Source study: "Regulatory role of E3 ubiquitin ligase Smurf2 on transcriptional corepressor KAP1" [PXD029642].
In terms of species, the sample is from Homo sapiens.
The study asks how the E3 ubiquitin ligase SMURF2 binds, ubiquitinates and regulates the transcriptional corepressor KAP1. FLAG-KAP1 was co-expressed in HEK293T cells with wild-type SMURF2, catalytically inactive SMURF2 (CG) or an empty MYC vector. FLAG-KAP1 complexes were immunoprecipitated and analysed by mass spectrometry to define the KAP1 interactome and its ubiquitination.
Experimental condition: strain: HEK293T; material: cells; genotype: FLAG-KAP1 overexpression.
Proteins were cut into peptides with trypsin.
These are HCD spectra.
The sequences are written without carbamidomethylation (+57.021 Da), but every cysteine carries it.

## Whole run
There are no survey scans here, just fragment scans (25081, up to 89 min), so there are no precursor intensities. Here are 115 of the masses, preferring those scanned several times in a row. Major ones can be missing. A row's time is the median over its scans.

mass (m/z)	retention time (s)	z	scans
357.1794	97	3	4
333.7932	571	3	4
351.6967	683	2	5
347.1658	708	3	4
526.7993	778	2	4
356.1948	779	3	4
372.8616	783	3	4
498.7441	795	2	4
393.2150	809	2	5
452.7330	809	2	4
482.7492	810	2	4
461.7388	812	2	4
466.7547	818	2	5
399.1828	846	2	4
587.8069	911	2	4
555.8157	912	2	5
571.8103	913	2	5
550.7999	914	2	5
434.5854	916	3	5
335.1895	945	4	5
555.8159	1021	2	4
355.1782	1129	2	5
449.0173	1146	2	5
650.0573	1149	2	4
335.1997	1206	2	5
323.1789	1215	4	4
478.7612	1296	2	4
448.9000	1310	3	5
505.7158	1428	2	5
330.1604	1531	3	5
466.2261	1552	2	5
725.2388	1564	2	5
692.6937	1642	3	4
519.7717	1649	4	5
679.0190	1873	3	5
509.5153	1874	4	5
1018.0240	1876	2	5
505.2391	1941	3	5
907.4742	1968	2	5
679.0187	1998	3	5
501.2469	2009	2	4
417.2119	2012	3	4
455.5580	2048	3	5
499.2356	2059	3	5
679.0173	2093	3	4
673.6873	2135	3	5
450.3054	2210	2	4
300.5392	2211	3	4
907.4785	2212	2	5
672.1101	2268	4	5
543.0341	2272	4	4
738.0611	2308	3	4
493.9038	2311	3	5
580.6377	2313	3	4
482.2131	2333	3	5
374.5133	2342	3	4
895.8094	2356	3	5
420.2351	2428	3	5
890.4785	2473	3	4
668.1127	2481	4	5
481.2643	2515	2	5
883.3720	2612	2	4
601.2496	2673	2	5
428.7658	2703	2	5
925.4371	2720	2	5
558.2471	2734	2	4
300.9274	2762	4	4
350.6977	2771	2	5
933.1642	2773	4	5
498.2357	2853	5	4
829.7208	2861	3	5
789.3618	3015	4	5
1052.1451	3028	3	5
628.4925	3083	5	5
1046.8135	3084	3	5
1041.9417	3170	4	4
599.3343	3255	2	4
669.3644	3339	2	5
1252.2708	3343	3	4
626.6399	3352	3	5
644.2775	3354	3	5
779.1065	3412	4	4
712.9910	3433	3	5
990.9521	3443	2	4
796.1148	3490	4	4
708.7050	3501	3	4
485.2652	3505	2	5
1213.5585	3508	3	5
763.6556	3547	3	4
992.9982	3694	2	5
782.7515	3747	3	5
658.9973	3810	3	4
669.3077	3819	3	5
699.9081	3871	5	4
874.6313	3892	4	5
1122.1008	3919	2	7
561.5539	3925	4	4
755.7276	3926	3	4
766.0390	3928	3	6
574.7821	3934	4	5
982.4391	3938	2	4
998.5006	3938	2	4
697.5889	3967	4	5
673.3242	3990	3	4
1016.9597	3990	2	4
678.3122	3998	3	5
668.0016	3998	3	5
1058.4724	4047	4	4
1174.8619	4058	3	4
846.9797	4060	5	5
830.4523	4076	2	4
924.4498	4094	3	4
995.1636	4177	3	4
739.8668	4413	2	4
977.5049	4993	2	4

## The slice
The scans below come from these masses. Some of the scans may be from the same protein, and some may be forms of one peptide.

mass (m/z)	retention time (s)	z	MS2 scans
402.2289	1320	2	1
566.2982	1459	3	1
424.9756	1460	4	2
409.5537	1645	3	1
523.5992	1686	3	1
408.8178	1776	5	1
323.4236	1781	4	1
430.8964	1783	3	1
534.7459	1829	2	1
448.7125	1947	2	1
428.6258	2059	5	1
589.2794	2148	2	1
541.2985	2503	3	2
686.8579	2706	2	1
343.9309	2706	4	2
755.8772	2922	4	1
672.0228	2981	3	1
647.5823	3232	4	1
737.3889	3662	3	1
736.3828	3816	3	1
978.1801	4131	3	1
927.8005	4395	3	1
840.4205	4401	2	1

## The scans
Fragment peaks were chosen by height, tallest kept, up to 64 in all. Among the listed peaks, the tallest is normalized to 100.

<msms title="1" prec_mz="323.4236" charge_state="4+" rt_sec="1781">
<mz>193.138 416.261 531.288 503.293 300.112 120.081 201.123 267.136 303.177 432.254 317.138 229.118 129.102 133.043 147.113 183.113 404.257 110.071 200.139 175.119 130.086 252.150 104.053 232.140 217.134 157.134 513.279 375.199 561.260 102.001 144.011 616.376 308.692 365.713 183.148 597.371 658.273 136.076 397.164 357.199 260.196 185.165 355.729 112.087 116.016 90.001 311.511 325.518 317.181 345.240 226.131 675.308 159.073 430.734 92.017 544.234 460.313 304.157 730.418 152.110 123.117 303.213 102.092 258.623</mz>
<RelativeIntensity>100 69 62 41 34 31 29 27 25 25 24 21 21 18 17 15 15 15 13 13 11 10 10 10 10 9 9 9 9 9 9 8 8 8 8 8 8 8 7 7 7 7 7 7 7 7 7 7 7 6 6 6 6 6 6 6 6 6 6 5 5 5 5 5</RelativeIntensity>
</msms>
Fragment assignments: 147.11 y1 +K, 303.21 y2 +R, 152.11 y2++, 432.25 y3 +E, 503.29 y4 +A, 252.15 y4++, 616.38 y5 +L, 308.69 y5++, 730.42 y6 +N, 365.71 y6++, 325.52 y8+++ +PF, 317.14 b2 +CR, 159.07 b2++, 561.26 b4 +PF, 675.31 b5 +N, 129.10 y1-H2O, 130.09 y1-NH3, 357.20 y6-NH3++, 430.73 y7-NH3++, 300.11 b2-NH3, 397.16 b3-NH3, 544.23 b4-NH3, 658.27 b5-NH3, 133.04 a1, 375.20 internal FNL, 112.09 imm. R-NH3, 120.08 imm. F
Best match: CRPFNLAERK
Reliability: 99%
Also possible: none close
Source protein: Kinesin-like protein KIF11 (KIF11, P52732)

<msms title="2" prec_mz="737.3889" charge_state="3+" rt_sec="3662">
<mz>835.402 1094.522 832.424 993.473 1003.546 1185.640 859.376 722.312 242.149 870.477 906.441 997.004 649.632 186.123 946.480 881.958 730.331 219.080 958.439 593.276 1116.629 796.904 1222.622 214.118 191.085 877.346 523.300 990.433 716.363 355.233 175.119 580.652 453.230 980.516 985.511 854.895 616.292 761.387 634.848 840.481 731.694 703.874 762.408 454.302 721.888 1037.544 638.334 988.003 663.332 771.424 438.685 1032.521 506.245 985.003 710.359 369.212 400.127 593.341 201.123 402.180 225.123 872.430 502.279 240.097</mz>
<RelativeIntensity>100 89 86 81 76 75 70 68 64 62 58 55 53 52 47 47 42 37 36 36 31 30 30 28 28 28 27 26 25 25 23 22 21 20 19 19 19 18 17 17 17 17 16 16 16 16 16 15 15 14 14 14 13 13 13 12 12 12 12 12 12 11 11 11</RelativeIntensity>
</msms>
Fragment assignments: 506.25 y4, 593.28 y5 +S, 835.40 y7 +LE, 906.44 y8 +A, 993.47 y9 +S, 1094.52 y10 +T, 985.00 y17++, 242.15 b2 +LQ, 355.23 b3 +L, 454.30 b4 +V, 840.48 b7 +KEE, 1003.55 b8 +Y, 502.28 b8++, 1116.63 b9 +I, 1032.52 b18++, 225.12 b2-NH3, 985.51 y17++ M+1
Best match: LQLVKEEYITSALESTEEK
Reliability: 99%
Also possible: none close
Source protein: Kinesin-like protein KIF11 (KIF11, P52732)

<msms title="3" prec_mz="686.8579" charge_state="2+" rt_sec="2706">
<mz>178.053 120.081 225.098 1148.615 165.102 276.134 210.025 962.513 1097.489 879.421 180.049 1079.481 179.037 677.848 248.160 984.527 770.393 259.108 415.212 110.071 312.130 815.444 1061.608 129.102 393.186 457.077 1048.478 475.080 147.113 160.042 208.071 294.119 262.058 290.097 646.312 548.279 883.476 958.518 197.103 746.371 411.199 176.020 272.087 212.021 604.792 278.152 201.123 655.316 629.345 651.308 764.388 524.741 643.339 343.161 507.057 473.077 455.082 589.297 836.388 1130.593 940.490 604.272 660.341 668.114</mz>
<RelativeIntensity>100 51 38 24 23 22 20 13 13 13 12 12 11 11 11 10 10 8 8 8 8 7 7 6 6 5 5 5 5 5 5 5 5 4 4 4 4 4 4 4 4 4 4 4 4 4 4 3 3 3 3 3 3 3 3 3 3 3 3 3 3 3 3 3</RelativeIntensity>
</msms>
Fragment assignments: 147.11 y1 +K, 278.15 y2 +M, 415.21 y3 +H, 629.35 y5 +TI, 815.44 y7 +SV, 962.51 y8 +F, 1148.62 y10 +SV, 643.34 y11++ +H, 225.10 b2 +SH, 312.13 b3 +S, 411.20 b4 +V, 548.28 b10++, 129.10 y1-H2O, 1130.59 y10-H2O, 294.12 b3-H2O, 393.19 b4-H2O, 940.49 b9-H2O, 604.79 b11-H2O++, 197.10 a2, 677.85 precursor-H2O++, 110.07 imm. H, 120.08 imm. F
Best match: SHSVFSVTIHMK
Reliability: 99%
Also possible: none close
Source protein: Kinesin-like protein KIF11 (KIF11, P52732)

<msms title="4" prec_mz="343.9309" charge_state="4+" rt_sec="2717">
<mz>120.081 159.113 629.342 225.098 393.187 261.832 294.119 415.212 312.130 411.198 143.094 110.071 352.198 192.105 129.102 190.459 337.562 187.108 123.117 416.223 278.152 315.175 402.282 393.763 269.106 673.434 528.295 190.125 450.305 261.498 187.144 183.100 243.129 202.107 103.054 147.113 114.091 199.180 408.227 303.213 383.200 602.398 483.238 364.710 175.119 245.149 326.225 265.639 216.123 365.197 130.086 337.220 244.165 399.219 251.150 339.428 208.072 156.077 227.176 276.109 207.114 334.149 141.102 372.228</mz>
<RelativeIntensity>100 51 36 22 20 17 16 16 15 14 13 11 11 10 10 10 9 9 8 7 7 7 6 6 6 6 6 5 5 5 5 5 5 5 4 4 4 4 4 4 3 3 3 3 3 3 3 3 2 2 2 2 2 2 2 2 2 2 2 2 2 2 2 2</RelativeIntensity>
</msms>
The same neutral mass as scan 3, in a different charge state and at about the same time. Shared peaks include scan 3's b2, b3, b4, y1, y2, y3 and y5.
Fragment assignments: 147.11 y1 +K, 278.15 y2 +M, 415.21 y3 +H, 528.30 y4 +I, 629.34 y5 +T, 315.18 y5++, 364.71 y6++ +V, 408.23 y7++ +S, 225.10 b2 +SH, 312.13 b3 +S, 411.20 b4 +V, 129.10 y1-H2O, 130.09 y1-NH3, 399.22 y7-H2O++, 294.12 b3-H2O, 393.19 b4-H2O, 383.20 a4, 339.43 precursor-H2O++++, 159.11 internal SV-CO, 187.11 internal SV, 251.15 internal IH, 269.11 internal HM, 352.20 internal TIH, 483.24 internal TIHM, 110.07 imm. H, 120.08 imm. F
Best match: SHSVFSVTIHMK
Reliability: 99%
Also possible: none close
Source protein: Kinesin-like protein KIF11 (KIF11, P52732)

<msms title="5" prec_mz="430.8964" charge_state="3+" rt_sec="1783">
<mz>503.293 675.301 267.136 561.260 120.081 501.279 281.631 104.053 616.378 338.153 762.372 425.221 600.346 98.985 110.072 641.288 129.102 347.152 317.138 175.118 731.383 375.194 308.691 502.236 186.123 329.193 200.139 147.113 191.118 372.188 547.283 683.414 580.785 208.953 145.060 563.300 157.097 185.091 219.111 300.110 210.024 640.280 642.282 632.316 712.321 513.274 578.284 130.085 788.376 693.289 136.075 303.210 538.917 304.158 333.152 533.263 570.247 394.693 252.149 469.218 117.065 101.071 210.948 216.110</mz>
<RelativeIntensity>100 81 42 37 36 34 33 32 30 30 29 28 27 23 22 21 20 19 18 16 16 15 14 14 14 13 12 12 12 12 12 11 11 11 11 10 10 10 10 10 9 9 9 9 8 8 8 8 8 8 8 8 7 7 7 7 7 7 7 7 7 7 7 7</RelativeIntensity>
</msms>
Same neutral mass as scan 1, at another charge and at about the same time. Shared peaks include that scan's b4, b5, y1, y2, y4, y4++, y5 and y5++.
Fragment assignments: 147.11 y1 +K, 303.21 y2 +R, 503.29 y4 +AE, 252.15 y4++, 616.38 y5 +L, 308.69 y5++, 317.14 b2 +CR, 561.26 b4 +PF, 675.30 b5 +N, 338.15 b5++, 788.38 b6 +L, 394.69 b6++, 129.10 y1-H2O, 130.09 y1-NH3, 300.11 b2-NH3, 533.26 a4, 425.22 precursor-NH3+++, 120.08 imm. F
Best match: CRPFNLAERK
Reliability: 99%
Also possible: none close
Source protein: Kinesin-like protein KIF11 (KIF11, P52732)
Probably mixed in: HGVHMMVATPGR (3+), giving 175.12 y1, 329.19 y3, 501.28 y5, 600.35 y6, 693.29 b6, 731.38 y7

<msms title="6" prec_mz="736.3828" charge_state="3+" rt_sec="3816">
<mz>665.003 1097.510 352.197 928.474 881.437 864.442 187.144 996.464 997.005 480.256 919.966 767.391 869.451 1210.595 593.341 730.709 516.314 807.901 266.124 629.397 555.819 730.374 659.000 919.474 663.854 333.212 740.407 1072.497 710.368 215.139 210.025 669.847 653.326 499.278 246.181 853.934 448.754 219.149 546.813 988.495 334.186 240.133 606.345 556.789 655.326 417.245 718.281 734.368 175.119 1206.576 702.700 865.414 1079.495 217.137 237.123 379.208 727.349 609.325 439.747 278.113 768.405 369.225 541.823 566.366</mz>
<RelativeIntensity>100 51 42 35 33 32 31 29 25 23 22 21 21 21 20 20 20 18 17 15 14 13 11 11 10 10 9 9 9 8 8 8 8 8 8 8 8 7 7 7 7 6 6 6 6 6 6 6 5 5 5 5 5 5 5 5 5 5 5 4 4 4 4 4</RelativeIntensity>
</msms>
Fragment assignments: 246.18 y2 +VK, 333.21 y3 +S, 609.33 y5 +EF, 710.37 y6 +T, 767.39 y7 +G, 881.44 y8 +N, 996.46 y9 +D, 1097.51 y10 +T, 1210.60 y11 +L, 669.85 y12++ +K, 734.37 y13++ +E, 807.90 y14++ +F, 928.47 y16++ +QI, 997.01 y17++ +H, 665.00 y17+++, 702.70 y18+++ +L, 215.14 b2 +TL, 352.20 b3 +H, 480.26 b4 +Q, 593.34 b5 +I, 740.41 b6 +F, 869.45 b7 +E, 499.28 b8++ +K, 555.82 b9++ +L, 606.35 b10++ +T, 663.85 b11++ +D, 864.44 b15++, 1079.50 y10-H2O, 919.47 y16-H2O++, 919.97 y16-NH3++, 988.50 y17-NH3++, 334.19 b3-H2O, 546.81 b9-H2O++, 187.14 a2, 730.37 precursor-H2O+++, 730.71 precursor-NH3+++, 266.12 internal HQ, 379.21 internal LHQ
Best match: TLHQIFEKLTDNGTEFSVK
Reliability: 99%
Also possible: none close
Source protein: Kinesin-like protein KIF11 (KIF11, P52732)

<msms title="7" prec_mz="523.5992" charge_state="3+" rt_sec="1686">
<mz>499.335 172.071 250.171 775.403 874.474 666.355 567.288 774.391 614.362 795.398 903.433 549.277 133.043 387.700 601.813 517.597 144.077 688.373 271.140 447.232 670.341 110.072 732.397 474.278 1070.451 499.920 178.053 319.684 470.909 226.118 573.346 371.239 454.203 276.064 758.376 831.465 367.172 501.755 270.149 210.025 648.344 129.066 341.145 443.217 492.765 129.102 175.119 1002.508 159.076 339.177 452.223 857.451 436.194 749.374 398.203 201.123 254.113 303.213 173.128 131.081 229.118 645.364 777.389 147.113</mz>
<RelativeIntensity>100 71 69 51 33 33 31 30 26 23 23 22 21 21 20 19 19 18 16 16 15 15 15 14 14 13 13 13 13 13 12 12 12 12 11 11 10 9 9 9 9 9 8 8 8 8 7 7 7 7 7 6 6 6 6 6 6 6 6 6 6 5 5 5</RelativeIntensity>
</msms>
Fragment assignments: 147.11 y1 +K, 303.21 y2 +R, 499.34 y4 +PV, 250.17 y4++, 614.36 y5 +D, 774.39 y6 +C, 387.70 y6++, 903.43 y7 +E, 452.22 y7++, 1002.51 y8 +V, 501.76 y8++, 601.81 y10++ +SI, 670.34 y11++ +H, 447.23 y11+++, 470.91 y12+++ +A, 749.37 y13++ +S, 499.92 y13+++, 159.08 b2 +AS, 367.17 b4 +AH, 454.20 b5 +S, 567.29 b6 +I, 666.36 b7 +V, 795.40 b8 +E, 398.20 b8++, 1070.45 b10 +CD, 129.10 y1-H2O, 443.22 y7-H2O++, 436.19 b5-H2O, 549.28 b6-H2O, 648.34 b7-H2O, 777.39 b8-H2O, 131.08 a2, 339.18 a4, 517.60 precursor-H2O+++, 173.13 internal SI-CO, 201.12 internal SI, 229.12 internal VE, 276.06 internal CD, 110.07 imm. H, 133.04 imm. C(cam)
Best match: ASAHSIVECDPVRK
Reliability: 99%
Also possible: none close
Source protein: Kinesin-like protein KIF11 (KIF11, P52732)

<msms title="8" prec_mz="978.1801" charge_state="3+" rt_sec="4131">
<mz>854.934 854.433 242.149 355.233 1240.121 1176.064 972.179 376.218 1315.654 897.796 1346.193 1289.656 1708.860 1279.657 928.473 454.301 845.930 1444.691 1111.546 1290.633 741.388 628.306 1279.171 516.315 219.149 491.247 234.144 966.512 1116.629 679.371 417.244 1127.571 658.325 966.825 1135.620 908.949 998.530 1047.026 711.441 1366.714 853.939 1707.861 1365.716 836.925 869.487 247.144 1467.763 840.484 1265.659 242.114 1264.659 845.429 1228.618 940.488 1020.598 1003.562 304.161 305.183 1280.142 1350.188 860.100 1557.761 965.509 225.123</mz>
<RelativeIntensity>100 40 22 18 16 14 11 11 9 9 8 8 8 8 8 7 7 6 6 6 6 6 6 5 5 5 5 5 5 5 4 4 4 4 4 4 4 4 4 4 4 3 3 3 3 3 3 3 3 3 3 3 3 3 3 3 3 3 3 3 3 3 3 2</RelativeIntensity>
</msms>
Relative to scan 2, this peptide measures about 722.37 Da heavier. Recurring here: scan 2's b2, b3, b4, b7, b8 and b9. Shifted by that mass, divided by the ion's charge: scan 2's y4 to 1228.62 (y11 here), y5 to 1315.65 (y12 here), y7 to 1557.76 (y14 here), y17++ to 1346.19 (y24++ here).
Fragment assignments: 234.14 y2 +SK, 305.18 y3 +A, 376.22 y4 +A, 491.25 y5 +D, 628.31 y6 +H, 741.39 y7 +L, 869.49 y8 +K, 998.53 y9 +E, 1127.57 y10 +E, 1228.62 y11 +T, 1315.65 y12 +S, 658.33 y12++, 1444.69 y13 +E, 1557.76 y14 +L, 908.95 y17++ +TSA, 965.51 y18++ +I, 1047.03 y19++ +Y, 1111.55 y20++ +E, 1176.06 y21++ +E, 1240.12 y22++ +K, 1289.66 y23++ +V, 860.10 y23+++, 1346.19 y24++ +L, 897.80 y24+++, 940.49 y25+++ +Q, 242.15 b2 +LQ, 355.23 b3 +L, 454.30 b4 +V, 711.44 b6 +KE, 840.48 b7 +E, 1003.56 b8 +Y, 1116.63 b9 +I, 1279.17 b22++, 1350.19 b24++ +AA, 225.12 b2-NH3, 679.37 b12-H2O++, 972.18 precursor-H2O+++
Best match: LQLVKEEYITSALESTEEKLHDAASK
Reliability: 99%
Also possible: none close
Source protein: Kinesin-like protein KIF11 (KIF11, P52732)

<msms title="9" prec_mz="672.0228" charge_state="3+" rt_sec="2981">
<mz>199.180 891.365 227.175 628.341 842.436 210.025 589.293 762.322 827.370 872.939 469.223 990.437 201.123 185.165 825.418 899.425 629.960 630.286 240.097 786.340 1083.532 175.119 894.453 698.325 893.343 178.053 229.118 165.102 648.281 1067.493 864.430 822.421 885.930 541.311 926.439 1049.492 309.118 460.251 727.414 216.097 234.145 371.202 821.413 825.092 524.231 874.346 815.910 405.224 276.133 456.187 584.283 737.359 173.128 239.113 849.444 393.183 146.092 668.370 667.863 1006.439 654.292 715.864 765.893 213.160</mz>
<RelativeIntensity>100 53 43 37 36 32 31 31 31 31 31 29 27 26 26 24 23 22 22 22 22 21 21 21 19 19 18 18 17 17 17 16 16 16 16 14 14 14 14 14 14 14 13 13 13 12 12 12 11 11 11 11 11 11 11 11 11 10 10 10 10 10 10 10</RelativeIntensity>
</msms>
Fragment assignments: 234.15 y2 +SK, 371.20 y3 +H, 541.31 y5 +GL, 628.34 y6 +S, 727.41 y7 +V, 842.44 y8 +D, 737.36 y13++, 894.45 y16++ +NTV, 227.18 b2 +LL, 765.89 b14++, 822.42 b15++ +L, 825.42 y8-NH3, 885.93 y16-NH3++, 199.18 a2
Best match: LLNTVEETTK(carb)DVSGLHSK
Reliability: 70%
Also possible: (carb)-LLNTVEETTKDVSGLHSK, 10%
Source protein: Kinesin-like protein KIF11 (KIF11, P52732), if the peptide is right

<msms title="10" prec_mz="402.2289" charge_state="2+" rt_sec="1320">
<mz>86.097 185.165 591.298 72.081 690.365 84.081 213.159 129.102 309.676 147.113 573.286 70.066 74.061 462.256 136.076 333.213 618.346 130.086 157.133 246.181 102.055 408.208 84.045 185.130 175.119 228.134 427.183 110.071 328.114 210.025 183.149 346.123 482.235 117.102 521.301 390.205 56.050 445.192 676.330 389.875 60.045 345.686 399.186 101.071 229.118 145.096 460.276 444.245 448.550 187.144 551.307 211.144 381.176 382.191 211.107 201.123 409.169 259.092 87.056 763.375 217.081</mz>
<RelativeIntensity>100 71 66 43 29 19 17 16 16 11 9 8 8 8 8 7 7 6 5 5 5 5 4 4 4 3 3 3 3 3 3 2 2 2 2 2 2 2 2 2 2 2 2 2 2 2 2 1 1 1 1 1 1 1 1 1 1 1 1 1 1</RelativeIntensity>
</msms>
Fragment assignments: 147.11 y1 +K, 246.18 y2 +V, 333.21 y3 +S, 462.26 y4 +E, 591.30 y5 +E, 690.37 y6 +V, 345.69 y6++, 213.16 b2 +LV, 129.10 y1-H2O, 130.09 y1-NH3, 444.25 y4-H2O, 573.29 y5-H2O, 185.17 a2, 201.12 internal VE-CO, 211.11 internal VE-H2O, 217.08 internal ES, 229.12 internal VE, 259.09 internal EE, 328.11 internal EES-H2O, 346.12 internal EES, 445.19 internal VEES, 60.05 imm. S, 72.08 imm. V, 84.05 imm. E-H2O, 84.08 imm. K-NH3, 86.10 imm. L/I, 102.06 imm. E
Best match: LVEESVK
Reliability: 99%
Also possible: none close
Source protein: Kinesin-like protein KIF11 (KIF11, P52732)

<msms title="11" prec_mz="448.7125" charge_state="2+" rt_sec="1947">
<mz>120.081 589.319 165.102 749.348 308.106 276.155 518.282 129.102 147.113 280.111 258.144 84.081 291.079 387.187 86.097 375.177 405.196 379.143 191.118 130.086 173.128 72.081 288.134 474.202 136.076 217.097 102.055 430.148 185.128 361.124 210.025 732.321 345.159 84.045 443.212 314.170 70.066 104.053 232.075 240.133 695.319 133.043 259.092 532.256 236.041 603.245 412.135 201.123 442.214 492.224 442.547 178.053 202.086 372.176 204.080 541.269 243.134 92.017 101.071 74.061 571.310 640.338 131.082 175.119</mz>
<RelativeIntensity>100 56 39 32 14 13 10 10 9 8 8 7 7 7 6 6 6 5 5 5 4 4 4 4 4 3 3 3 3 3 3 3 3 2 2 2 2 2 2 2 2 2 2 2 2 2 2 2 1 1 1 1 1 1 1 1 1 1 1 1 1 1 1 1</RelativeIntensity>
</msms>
Fragment assignments: 147.11 y1 +K, 276.16 y2 +E, 405.20 y3 +E, 518.28 y4 +L, 589.32 y5 +A, 749.35 y6 +C, 375.18 y6++, 308.11 b2 +FC, 379.14 b3 +A, 492.22 b4 +L, 129.10 y1-H2O, 130.09 y1-NH3, 258.14 y2-H2O, 387.19 y3-H2O, 571.31 y5-H2O, 732.32 y6-NH3, 280.11 a2, 185.13 internal AL, 204.08 internal CA-CO, 232.08 internal CA, 243.13 internal LE, 259.09 internal EE, 314.17 internal ALE, 345.16 internal CAL, 372.18 internal LEE, 443.21 internal ALEE, 474.20 internal CALE, 84.05 imm. E-H2O, 84.08 imm. K-NH3, 86.10 imm. L/I, 102.06 imm. E, 120.08 imm. F, 133.04 imm. C(cam)
Best match: FCALEEK
Reliability: 99%
Also possible: none close
Source protein: Kinesin-like protein KIF11 (KIF11, P52732)

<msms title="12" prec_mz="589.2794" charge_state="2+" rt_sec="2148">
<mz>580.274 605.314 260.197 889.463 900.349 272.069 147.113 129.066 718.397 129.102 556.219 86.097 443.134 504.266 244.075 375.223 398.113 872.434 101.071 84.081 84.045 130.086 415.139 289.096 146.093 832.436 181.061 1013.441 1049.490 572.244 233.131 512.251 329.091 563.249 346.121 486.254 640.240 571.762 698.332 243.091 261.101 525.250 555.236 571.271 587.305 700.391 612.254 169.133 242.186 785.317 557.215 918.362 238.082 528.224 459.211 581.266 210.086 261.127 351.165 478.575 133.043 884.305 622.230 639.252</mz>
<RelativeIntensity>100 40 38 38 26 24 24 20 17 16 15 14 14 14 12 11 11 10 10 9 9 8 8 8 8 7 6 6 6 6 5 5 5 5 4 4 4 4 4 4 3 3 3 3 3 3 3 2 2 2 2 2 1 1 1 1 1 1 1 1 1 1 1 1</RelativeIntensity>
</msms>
Fragment assignments: 147.11 y1 +K, 260.20 y2 +L, 375.22 y3 +D, 504.27 y4 +E, 605.31 y5 +T, 718.40 y6 +L, 832.44 y7 +N, 889.46 y8 +G, 1049.49 y9 +C, 525.25 y9++, 289.10 b2 +QC, 346.12 b3 +G, 918.36 b8, 129.10 y1-H2O, 130.09 y1-NH3, 242.19 y2-H2O, 486.25 y4-H2O, 587.31 y5-H2O, 700.39 y6-H2O, 872.43 y8-NH3, 272.07 b2-NH3, 329.09 b3-NH3, 443.13 b4-NH3, 555.24 b5-H2O, 556.22 b5-NH3, 785.32 b7-H2O, 900.35 b8-H2O, 1013.44 b9-H2O, 101.07 a1, 261.10 a2, 580.27 precursor-H2O++, 459.21 internal LTED, 84.05 imm. E-H2O, 84.08 imm. K-NH3, 86.10 imm. L/I, 133.04 imm. C(cam)
Best match: QCGNLTEDLK
Reliability: 99%
Also possible: none close
Source protein: Kinesin-like protein KIF11 (KIF11, P52732)

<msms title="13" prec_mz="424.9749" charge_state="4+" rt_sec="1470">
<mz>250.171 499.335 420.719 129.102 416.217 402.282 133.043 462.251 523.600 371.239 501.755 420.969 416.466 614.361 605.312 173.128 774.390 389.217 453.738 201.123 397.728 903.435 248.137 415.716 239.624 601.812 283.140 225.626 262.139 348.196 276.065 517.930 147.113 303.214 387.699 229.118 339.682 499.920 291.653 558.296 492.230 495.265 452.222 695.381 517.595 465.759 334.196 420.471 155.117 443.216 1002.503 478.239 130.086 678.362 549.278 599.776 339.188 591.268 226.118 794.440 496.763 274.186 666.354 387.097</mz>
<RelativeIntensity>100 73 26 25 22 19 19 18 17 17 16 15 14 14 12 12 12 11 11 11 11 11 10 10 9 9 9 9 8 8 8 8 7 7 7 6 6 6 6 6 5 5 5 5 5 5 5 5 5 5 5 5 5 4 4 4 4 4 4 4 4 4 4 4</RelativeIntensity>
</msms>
Relative to scan 7, the neutral mass is about 128.09 Da heavier. The peaks in common include that scan's y6, y6++, y7, y7++, y8, y8++, y10++ and y13+++. Moved by the same mass, divided by the ion's charge: scan 7's b4 to 495.27 (b5 here), b6 to 695.38 (b7 here), b8++ to 462.25 (b9++ here).
Fragment assignments: 147.11 y1 +K, 303.21 y2 +R, 402.28 y3 +V, 499.34 y4 +P, 250.17 y4++, 614.36 y5 +D, 774.39 y6 +C, 387.70 y6++, 903.44 y7 +E, 452.22 y7++, 1002.50 y8 +V, 501.76 y8++, 558.30 y9++ +I, 601.81 y10++ +S, 499.92 y13+++ +SAH, 523.60 y14+++ +A, 495.27 b5, 248.14 b5++, 291.65 b6++ +S, 695.38 b7 +I, 348.20 b7++, 397.73 b8++ +V, 462.25 b9++ +E, 599.78 b11++ +CD, 517.60 b14+++ +PVR, 129.10 y1-H2O, 130.09 y1-NH3, 443.22 y7-H2O++, 478.24 b5-NH3, 239.62 b5-NH3++, 283.14 b6-NH3++, 678.36 b7-NH3, 339.19 b7-H2O++, 339.68 b7-NH3++, 389.22 b8-NH3++, 453.74 b9-NH3++, 591.27 b11-NH3++, 420.47 precursor-H2O++++, 420.72 precursor-NH3++++, 173.13 internal SI-CO, 201.12 internal SI, 229.12 internal VE, 276.07 internal CD, 133.04 imm. C(cam), 420.97 precursor-NH3++++ M+1, 517.93 b14+++ M+1
Best match: KASAHSIVECDPVRK
Reliability: 99%
Also possible: none close
Source protein: Kinesin-like protein KIF11 (KIF11, P52732)

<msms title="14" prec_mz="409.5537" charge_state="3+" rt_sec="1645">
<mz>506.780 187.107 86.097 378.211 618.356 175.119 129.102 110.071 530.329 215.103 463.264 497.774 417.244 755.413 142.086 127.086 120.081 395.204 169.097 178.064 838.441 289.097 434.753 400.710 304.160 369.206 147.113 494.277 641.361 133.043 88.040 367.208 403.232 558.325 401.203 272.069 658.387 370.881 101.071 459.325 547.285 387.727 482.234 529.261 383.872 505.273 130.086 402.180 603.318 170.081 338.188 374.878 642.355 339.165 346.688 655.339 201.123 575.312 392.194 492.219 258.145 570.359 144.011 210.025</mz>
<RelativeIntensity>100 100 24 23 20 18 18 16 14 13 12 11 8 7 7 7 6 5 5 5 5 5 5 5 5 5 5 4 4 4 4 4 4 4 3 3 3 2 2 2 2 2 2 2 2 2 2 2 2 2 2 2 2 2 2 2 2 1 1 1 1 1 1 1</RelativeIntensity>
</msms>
Fragment assignments: 175.12 y1 +R, 403.23 y3 +LD, 618.36 y5 +SK, 755.41 y6 +H, 378.21 y6++, 434.75 y7++ +L, 463.26 y8++ +G, 506.78 y9++ +S, 338.19 y9+++, 215.10 b2 +DV, 369.21 y6-H2O++, 497.77 y9-H2O++, 88.04 a1, 187.11 a2, 258.15 internal SGL, 395.20 internal SGLH, 86.10 imm. L/I, 110.07 imm. H
Best match: DVSGLHSKLDR
Reliability: 99%
Also possible: none close
Source protein: Kinesin-like protein KIF11 (KIF11, P52732)

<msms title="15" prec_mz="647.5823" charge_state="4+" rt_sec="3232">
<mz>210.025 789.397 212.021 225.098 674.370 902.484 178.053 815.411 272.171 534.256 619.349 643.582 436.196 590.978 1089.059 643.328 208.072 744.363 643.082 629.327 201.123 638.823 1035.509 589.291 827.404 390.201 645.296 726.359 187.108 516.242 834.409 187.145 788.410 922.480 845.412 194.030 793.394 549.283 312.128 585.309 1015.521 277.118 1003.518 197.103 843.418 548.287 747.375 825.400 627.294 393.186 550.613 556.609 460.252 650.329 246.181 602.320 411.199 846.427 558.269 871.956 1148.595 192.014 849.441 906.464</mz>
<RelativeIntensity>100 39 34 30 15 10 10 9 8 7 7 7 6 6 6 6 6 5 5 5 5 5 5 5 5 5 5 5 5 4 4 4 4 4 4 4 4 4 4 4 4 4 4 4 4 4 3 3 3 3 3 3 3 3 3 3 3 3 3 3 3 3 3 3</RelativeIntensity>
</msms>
Compared with scan 3, this peptide measures about 1214.60 Da heavier. Shared peaks include scan 3's b2, b3, b4 and b10++.
Fragment assignments: 246.18 y2 +VK, 674.37 y6, 789.40 y7 +D, 902.48 y8 +I, 1003.52 y9 +T, 815.41 y14++, 871.96 y15++ +I, 922.48 y16++ +T, 1015.52 y18++ +SV, 1089.06 y19++ +F, 788.41 y21+++ +SV, 225.10 b2 +SH, 312.13 b3 +S, 411.20 b4 +V, 558.27 b5 +F, 645.30 b6 +S, 744.36 b7 +V, 845.41 b8 +T, 548.29 b10++ +IH, 843.42 b15++, 393.19 b4-H2O, 627.29 b6-H2O, 726.36 b7-H2O, 827.40 b8-H2O, 834.41 b15-H2O++, 197.10 a2, 643.08 precursor-H2O++++, 643.33 precursor-NH3++++, 187.11 internal SV, 201.12 internal VT, 643.58 precursor-NH3++++ M+1
Best match: SHSVFSVTIHMKETTIDGEELVK
Reliability: 99%
Also possible: none close
Source protein: Kinesin-like protein KIF11 (KIF11, P52732)

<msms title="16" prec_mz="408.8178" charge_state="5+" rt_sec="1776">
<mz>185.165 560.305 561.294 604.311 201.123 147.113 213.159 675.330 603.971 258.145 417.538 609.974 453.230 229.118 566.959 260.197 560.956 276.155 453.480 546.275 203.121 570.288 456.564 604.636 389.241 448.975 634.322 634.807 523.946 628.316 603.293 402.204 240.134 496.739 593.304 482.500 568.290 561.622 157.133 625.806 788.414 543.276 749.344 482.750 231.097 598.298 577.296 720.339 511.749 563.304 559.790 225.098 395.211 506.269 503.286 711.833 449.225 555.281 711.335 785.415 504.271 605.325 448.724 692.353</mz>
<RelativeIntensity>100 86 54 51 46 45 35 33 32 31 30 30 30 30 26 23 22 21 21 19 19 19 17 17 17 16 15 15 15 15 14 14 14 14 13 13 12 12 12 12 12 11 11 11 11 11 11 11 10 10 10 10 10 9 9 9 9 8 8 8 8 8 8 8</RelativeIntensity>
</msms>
Fragment assignments: 147.11 y1 +K, 276.16 y2 +E, 389.24 y3 +L, 503.29 y4 +N, 560.31 y5 +G, 675.33 y6 +N(deam), 788.41 y7 +L, 559.79 y10++ +SDK, 628.32 y11++ +H, 785.42 y14++ +SVK, 523.95 y14+++, 566.96 y15+++ +E, 609.97 y16+++ +E, 213.16 b2 +LV, 258.15 y2-H2O, 543.28 y5-NH3, 453.23 b4-H2O, 185.17 a2, 201.12 internal VE-CO, 225.10 internal HS, 229.12 internal VE
Best match: LVEESVKHSDKLN(deam)GNLEK
Reliability: 95%
Also possible: none close
Source protein: Kinesin-like protein KIF11 (KIF11, P52732)

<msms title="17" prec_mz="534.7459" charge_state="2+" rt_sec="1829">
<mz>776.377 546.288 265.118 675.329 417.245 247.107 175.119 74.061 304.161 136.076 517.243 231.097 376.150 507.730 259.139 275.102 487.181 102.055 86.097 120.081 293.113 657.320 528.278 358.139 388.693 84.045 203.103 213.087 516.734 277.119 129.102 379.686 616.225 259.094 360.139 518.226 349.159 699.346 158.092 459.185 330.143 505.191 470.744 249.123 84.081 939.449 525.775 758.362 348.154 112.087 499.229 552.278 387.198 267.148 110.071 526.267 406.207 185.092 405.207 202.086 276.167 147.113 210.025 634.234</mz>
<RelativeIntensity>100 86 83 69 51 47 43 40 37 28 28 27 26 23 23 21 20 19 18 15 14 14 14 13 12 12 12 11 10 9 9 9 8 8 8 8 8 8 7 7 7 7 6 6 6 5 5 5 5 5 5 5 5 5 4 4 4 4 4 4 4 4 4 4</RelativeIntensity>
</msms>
Fragment assignments: 175.12 y1 +R, 304.16 y2 +E, 417.25 y3 +I, 546.29 y4 +E, 675.33 y5 +E, 776.38 y6 +T, 388.69 y6++, 939.45 y7 +Y, 293.11 b2 +EY, 158.09 y1-NH3, 528.28 y4-H2O, 657.32 y5-H2O, 758.36 y6-H2O, 379.69 y6-H2O++, 275.10 b2-H2O, 376.15 b3-H2O, 505.19 b4-H2O, 634.23 b5-H2O, 102.06 a1, 265.12 a2, 203.10 internal TE-CO, 213.09 internal TE-H2O, 231.10 internal TE, 259.09 internal EE, 360.14 internal TEE, 74.06 imm. T, 84.05 imm. E-H2O, 86.10 imm. L/I, 112.09 imm. R-NH3, 136.08 imm. Y
Best match: EYTEEIER
Reliability: 99%
Also possible: none close
Source protein: Kinesin-like protein KIF11 (KIF11, P52732)

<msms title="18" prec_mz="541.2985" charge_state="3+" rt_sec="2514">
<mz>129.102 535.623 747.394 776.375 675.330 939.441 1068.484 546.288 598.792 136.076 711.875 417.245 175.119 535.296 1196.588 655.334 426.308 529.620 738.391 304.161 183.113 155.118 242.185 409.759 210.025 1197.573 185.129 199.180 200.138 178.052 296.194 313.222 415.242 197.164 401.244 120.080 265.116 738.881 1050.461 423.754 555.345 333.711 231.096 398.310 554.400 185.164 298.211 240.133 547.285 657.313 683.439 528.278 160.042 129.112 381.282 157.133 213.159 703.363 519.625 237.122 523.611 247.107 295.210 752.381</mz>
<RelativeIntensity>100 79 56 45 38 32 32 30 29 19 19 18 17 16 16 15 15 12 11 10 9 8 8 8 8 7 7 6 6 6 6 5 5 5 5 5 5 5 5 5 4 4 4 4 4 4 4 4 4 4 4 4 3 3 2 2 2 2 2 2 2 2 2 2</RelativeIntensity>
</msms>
Relative to scan 17, the neutral mass is about 553.40 Da heavier. Recurring here: scan 17's y1, y2, y3, y4, y5, y6 and y7.
Fragment assignments: 175.12 y1 +R, 304.16 y2 +E, 417.25 y3 +I, 546.29 y4 +E, 675.33 y5 +E, 776.38 y6 +T, 939.44 y7 +Y, 1068.48 y8 +E, 1196.59 y9 +K, 598.79 y9++, 655.33 y10++ +I, 711.88 y11++ +L, 747.39 y12++ +A, 200.14 b2 +KA, 313.22 b3 +L, 426.31 b4 +I, 554.40 b5 +K, 683.44 b6 +E, 423.75 b7++ +Y, 528.28 y4-H2O, 657.31 y5-H2O, 1050.46 y8-H2O, 703.36 y11-NH3++, 738.39 y12-H2O++, 738.88 y12-NH3++, 183.11 b2-NH3, 295.21 b3-H2O, 296.19 b3-NH3, 333.71 b6-NH3++, 415.24 b7-NH3++, 398.31 a4, 535.30 precursor-H2O+++, 535.62 precursor-NH3+++, 157.13 internal AL-CO, 185.13 internal AL, 231.10 internal TE, 237.12 internal YT-CO, 242.19 internal IK, 247.11 internal YT-H2O, 265.12 internal YT, 298.21 internal ALI, 129.11 imm. R, 136.08 imm. Y
Best match: KALIKEYTEEIER
Reliability: 99%
Also possible: none close
Source protein: Kinesin-like protein KIF11 (KIF11, P52732)

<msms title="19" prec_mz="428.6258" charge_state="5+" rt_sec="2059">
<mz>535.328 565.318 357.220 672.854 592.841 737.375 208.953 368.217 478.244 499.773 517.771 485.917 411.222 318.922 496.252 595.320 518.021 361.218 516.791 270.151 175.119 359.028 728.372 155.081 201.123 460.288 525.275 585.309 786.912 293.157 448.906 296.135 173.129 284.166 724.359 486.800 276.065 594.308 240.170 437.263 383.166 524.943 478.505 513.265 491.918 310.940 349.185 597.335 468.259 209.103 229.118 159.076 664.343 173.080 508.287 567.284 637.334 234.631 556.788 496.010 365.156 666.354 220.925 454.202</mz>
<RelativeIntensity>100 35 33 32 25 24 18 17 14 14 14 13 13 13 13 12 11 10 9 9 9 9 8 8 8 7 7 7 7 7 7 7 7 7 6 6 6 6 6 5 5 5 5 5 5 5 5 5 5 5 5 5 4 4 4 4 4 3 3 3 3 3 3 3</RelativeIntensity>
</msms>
Compared with scan 7, the neutral mass is about 570.32 Da heavier. The peaks in common include scan 7's b2, b5, b6 and b7. Shifted by that mass, divided by the ion's charge: that scan's y4++ to 535.33 (y9++ here), y6++ to 672.85 (y11++ here), y7++ to 737.38 (y12++ here), y8++ to 786.91 (y13++ here), y11+++ to 637.33 (y16+++ here).
Fragment assignments: 175.12 y1 +R, 361.22 y3 +SV, 460.29 y4 +V, 437.26 y7++ +RKE, 486.80 y8++ +V, 535.33 y9++ +P, 357.22 y9+++, 592.84 y10++ +D, 672.85 y11++ +C, 448.91 y11+++, 737.38 y12++ +E, 491.92 y12+++, 786.91 y13++ +V, 524.94 y13+++, 637.33 y16+++ +HSI, 159.08 b2 +AS, 454.20 b5 +AHS, 567.28 b6 +I, 666.35 b7 +V, 664.34 y11-NH3++, 728.37 y12-H2O++, 173.13 internal SI-CO, 201.12 internal SI, 209.10 internal AH, 229.12 internal VE, 276.07 internal CD, 296.14 internal SAH, 383.17 internal SAHS, 468.26 internal DPVR, 525.28 y13+++ M+1
Best match: ASAHSIVECDPVRKEVSVR
Reliability: 99%
Also possible: none close
Source protein: Kinesin-like protein KIF11 (KIF11, P52732)

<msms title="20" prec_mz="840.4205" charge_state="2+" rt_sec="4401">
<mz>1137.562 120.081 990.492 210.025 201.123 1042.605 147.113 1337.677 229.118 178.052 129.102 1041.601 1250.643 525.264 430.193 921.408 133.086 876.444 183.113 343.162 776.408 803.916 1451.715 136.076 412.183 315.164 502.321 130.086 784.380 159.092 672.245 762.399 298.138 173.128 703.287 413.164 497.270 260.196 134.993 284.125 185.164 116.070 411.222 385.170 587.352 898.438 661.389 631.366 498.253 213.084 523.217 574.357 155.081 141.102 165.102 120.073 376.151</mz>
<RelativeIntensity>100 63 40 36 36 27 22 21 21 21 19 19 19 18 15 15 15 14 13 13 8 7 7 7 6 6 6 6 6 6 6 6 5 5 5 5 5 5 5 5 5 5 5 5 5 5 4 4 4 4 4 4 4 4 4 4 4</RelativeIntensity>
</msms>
Fragment assignments: 147.11 y1 +K, 260.20 y2 +I, 502.32 y4 +EL, 631.37 y5 +E, 762.40 y6 +M, 876.44 y7 +N, 990.49 y8 +N, 1137.56 y9 +F, 1250.64 y10 +L, 1337.68 y11 +S, 1451.72 y12 +N, 229.12 b2 +N(deam)L, 343.16 b3 +N, 430.19 b4 +S, 129.10 y1-H2O, 130.09 y1-NH3, 412.18 b4-H2O, 413.16 b4-NH3, 525.26 b5-H2O, 201.12 a2, 315.16 a3, 120.08 imm. F
Best match: N(deam)LNSLFNNMEELIK
Reliability: 98%
Also possible: none close
Source protein: Kinesin-like protein KIF11 (KIF11, P52732)

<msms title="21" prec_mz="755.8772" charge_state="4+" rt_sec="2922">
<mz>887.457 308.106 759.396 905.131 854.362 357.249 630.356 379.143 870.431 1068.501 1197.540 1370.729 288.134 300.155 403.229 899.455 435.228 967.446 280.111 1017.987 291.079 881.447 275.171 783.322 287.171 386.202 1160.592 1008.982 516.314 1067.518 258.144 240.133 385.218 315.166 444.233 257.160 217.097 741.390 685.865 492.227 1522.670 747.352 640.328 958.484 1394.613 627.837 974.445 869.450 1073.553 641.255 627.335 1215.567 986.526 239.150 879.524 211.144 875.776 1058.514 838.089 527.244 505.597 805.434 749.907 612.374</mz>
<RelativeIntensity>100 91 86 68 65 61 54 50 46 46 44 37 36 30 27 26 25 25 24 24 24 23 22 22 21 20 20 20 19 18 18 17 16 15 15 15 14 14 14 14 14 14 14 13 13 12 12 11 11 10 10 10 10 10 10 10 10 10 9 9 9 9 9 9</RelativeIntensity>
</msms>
Relative to scan 11, this peptide measures about 2124.07 Da heavier. The peaks in common include scan 11's b2, b3 and b4.
Fragment assignments: 275.17 y2 +QK, 403.23 y3 +Q, 516.31 y4 +I, 630.36 y5 +N, 759.40 y6 +E, 887.46 y7 +Q, 444.23 y7++, 986.53 y8 +V, 1073.55 y9 +S, 1160.59 y10 +S, 1370.73 y12 +PL, 685.87 y12++, 749.91 y13++ +K, 881.45 y22+++, 905.13 y23+++ +A, 958.48 y24+++ +C, 308.11 b2 +FC, 379.14 b3 +A, 492.23 b4 +L, 1394.61 b11, 1522.67 b12 +Q, 1017.99 b17++, 1067.52 b18++ +V, 257.16 y2-H2O, 258.14 y2-NH3, 385.22 y3-H2O, 386.20 y3-NH3, 741.39 y6-H2O, 869.45 y7-H2O, 870.43 y7-NH3, 435.23 y7-H2O++, 805.43 y14-NH3++, 1008.98 b17-H2O++, 1058.51 b18-H2O++, 280.11 a2, 211.14 internal PL, 315.17 internal SVQ
Best match: FCALEEKCENIQKPLSSVQENIQQK
Reliability: 99%
Also possible: none close
Source protein: Kinesin-like protein KIF11 (KIF11, P52732)

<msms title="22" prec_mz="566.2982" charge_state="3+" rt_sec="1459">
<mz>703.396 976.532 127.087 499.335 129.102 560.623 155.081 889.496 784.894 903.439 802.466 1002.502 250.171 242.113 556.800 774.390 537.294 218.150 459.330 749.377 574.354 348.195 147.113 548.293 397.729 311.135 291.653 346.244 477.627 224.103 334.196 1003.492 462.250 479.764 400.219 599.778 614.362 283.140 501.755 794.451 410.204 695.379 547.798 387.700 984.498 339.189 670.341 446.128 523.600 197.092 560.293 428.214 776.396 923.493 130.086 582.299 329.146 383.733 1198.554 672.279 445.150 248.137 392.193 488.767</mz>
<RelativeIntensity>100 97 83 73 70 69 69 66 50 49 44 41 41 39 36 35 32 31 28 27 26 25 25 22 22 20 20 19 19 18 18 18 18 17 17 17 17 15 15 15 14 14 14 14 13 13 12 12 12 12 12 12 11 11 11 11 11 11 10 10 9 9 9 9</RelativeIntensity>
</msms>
The same neutral mass as scan 13, at another charge and at about the same time. Recurring here: that scan's y4++, y5, y6, y6++, y7, y8, y8++ and y14+++.
Fragment assignments: 147.11 y1 +K, 499.34 y4 +PVR, 250.17 y4++, 614.36 y5 +D, 774.39 y6 +C, 387.70 y6++, 903.44 y7 +E, 1002.50 y8 +V, 501.76 y8++, 670.34 y11++ +HSI, 749.38 y13++ +SA, 784.89 y14++ +A, 523.60 y14+++, 248.14 b5++, 582.30 b6 +S, 291.65 b6++, 695.38 b7 +I, 348.20 b7++, 794.45 b8 +V, 397.73 b8++, 923.49 b9 +E, 462.25 b9++, 1198.55 b11 +CD, 599.78 b11++, 129.10 y1-H2O, 130.09 y1-NH3, 984.50 y8-H2O, 283.14 b6-NH3++, 339.19 b7-H2O++, 560.29 precursor-H2O+++, 560.62 precursor-NH3+++
Best match: KASAHSIVECDPVRK
Reliability: 99%
Also possible: none close
Source protein: Kinesin-like protein KIF11 (KIF11, P52732)

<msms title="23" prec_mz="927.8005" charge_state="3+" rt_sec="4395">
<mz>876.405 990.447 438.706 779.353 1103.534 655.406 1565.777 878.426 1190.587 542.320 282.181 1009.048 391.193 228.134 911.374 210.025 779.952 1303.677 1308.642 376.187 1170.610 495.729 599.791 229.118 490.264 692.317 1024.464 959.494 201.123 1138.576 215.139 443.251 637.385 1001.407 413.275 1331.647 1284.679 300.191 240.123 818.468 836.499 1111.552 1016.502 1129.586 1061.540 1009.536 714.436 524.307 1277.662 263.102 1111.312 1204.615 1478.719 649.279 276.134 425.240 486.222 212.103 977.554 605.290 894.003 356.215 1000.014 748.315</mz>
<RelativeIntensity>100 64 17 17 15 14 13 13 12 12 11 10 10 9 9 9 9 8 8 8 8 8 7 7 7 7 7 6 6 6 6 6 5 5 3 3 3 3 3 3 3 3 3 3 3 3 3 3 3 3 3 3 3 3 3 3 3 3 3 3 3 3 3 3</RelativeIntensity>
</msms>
Fragment assignments: 391.19 y3 +SER, 490.26 y4 +V, 605.29 y5 +D, 692.32 y6 +S, 779.35 y7 +S, 876.41 y8 +P, 438.71 y8++, 990.45 y9 +N, 495.73 y9++, 1103.53 y10 +L, 1331.65 y12 +DL, 1478.72 y13 +F, 300.19 b3 +VSL, 413.28 b4 +L, 542.32 b5 +E, 655.41 b6 +I, 818.47 b7 +Y, 1061.54 b9 +NE, 1190.59 b10 +E, 1303.68 b11 +L, 1565.78 b13 +FD, 282.18 b3-H2O, 524.31 b5-H2O, 637.39 b6-H2O, 201.12 internal SL, 212.10 internal NP, 228.13 internal LN, 229.12 internal DL, 263.10 internal FD, 356.22 internal LLE, 376.19 internal LFD, 443.25 internal SLLE, 486.22 internal NEEL
Best match: VSLLEIYNEELFDLLNPSSDVSER
Reliability: 99%
Also possible: none close
Source protein: Kinesin-like protein KIF11 (KIF11, P52732)

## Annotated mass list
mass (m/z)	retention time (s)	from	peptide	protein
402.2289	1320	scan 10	LVEESVK	KIF11
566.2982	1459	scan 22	KASAHSIVECDPVRK	KIF11
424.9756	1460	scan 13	KASAHSIVECDPVRK	KIF11
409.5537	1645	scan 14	DVSGLHSKLDR	KIF11
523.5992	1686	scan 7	ASAHSIVECDPVRK	KIF11
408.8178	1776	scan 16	LVEESVKHSDKLN(deam)GNLEK	KIF11
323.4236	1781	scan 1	CRPFNLAERK	KIF11
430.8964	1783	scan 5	CRPFNLAERK	KIF11
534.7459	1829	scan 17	EYTEEIER	KIF11
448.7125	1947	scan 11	FCALEEK	KIF11
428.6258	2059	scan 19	ASAHSIVECDPVRKEVSVR	KIF11
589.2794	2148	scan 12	QCGNLTEDLK	KIF11
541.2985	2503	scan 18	KALIKEYTEEIER	KIF11
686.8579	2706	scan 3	SHSVFSVTIHMK	KIF11
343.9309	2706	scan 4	SHSVFSVTIHMK	KIF11
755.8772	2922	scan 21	FCALEEKCENIQKPLSSVQENIQQK	KIF11
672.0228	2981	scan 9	LLNTVEETTK(carb)DVSGLHSK (uncertain)	KIF11, if the peptide is right
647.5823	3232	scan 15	SHSVFSVTIHMKETTIDGEELVK	KIF11
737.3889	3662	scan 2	LQLVKEEYITSALESTEEK	KIF11
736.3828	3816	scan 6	TLHQIFEKLTDNGTEFSVK	KIF11
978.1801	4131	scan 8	LQLVKEEYITSALESTEEKLHDAASK	KIF11
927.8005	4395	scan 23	VSLLEIYNEELFDLLNPSSDVSER	KIF11
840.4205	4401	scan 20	N(deam)LNSLFNNMEELIK	KIF11

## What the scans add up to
- Scans 1, 2, 3, 4, 5, 6, 7, 8, 10, 11, 12, 13, 14, 15, 16, 17, 18, 19, 20, 21, 22 and 23: 19 peptides of Kinesin-like protein KIF11 (KIF11, P52732). These scans cover residues 25-53, 139-181, 235-257, 372-384, 473-498, 509-519, 537-550, 703-712, 733-757 and 793-810 of its 1056 residues. Scan 9 may belong here too.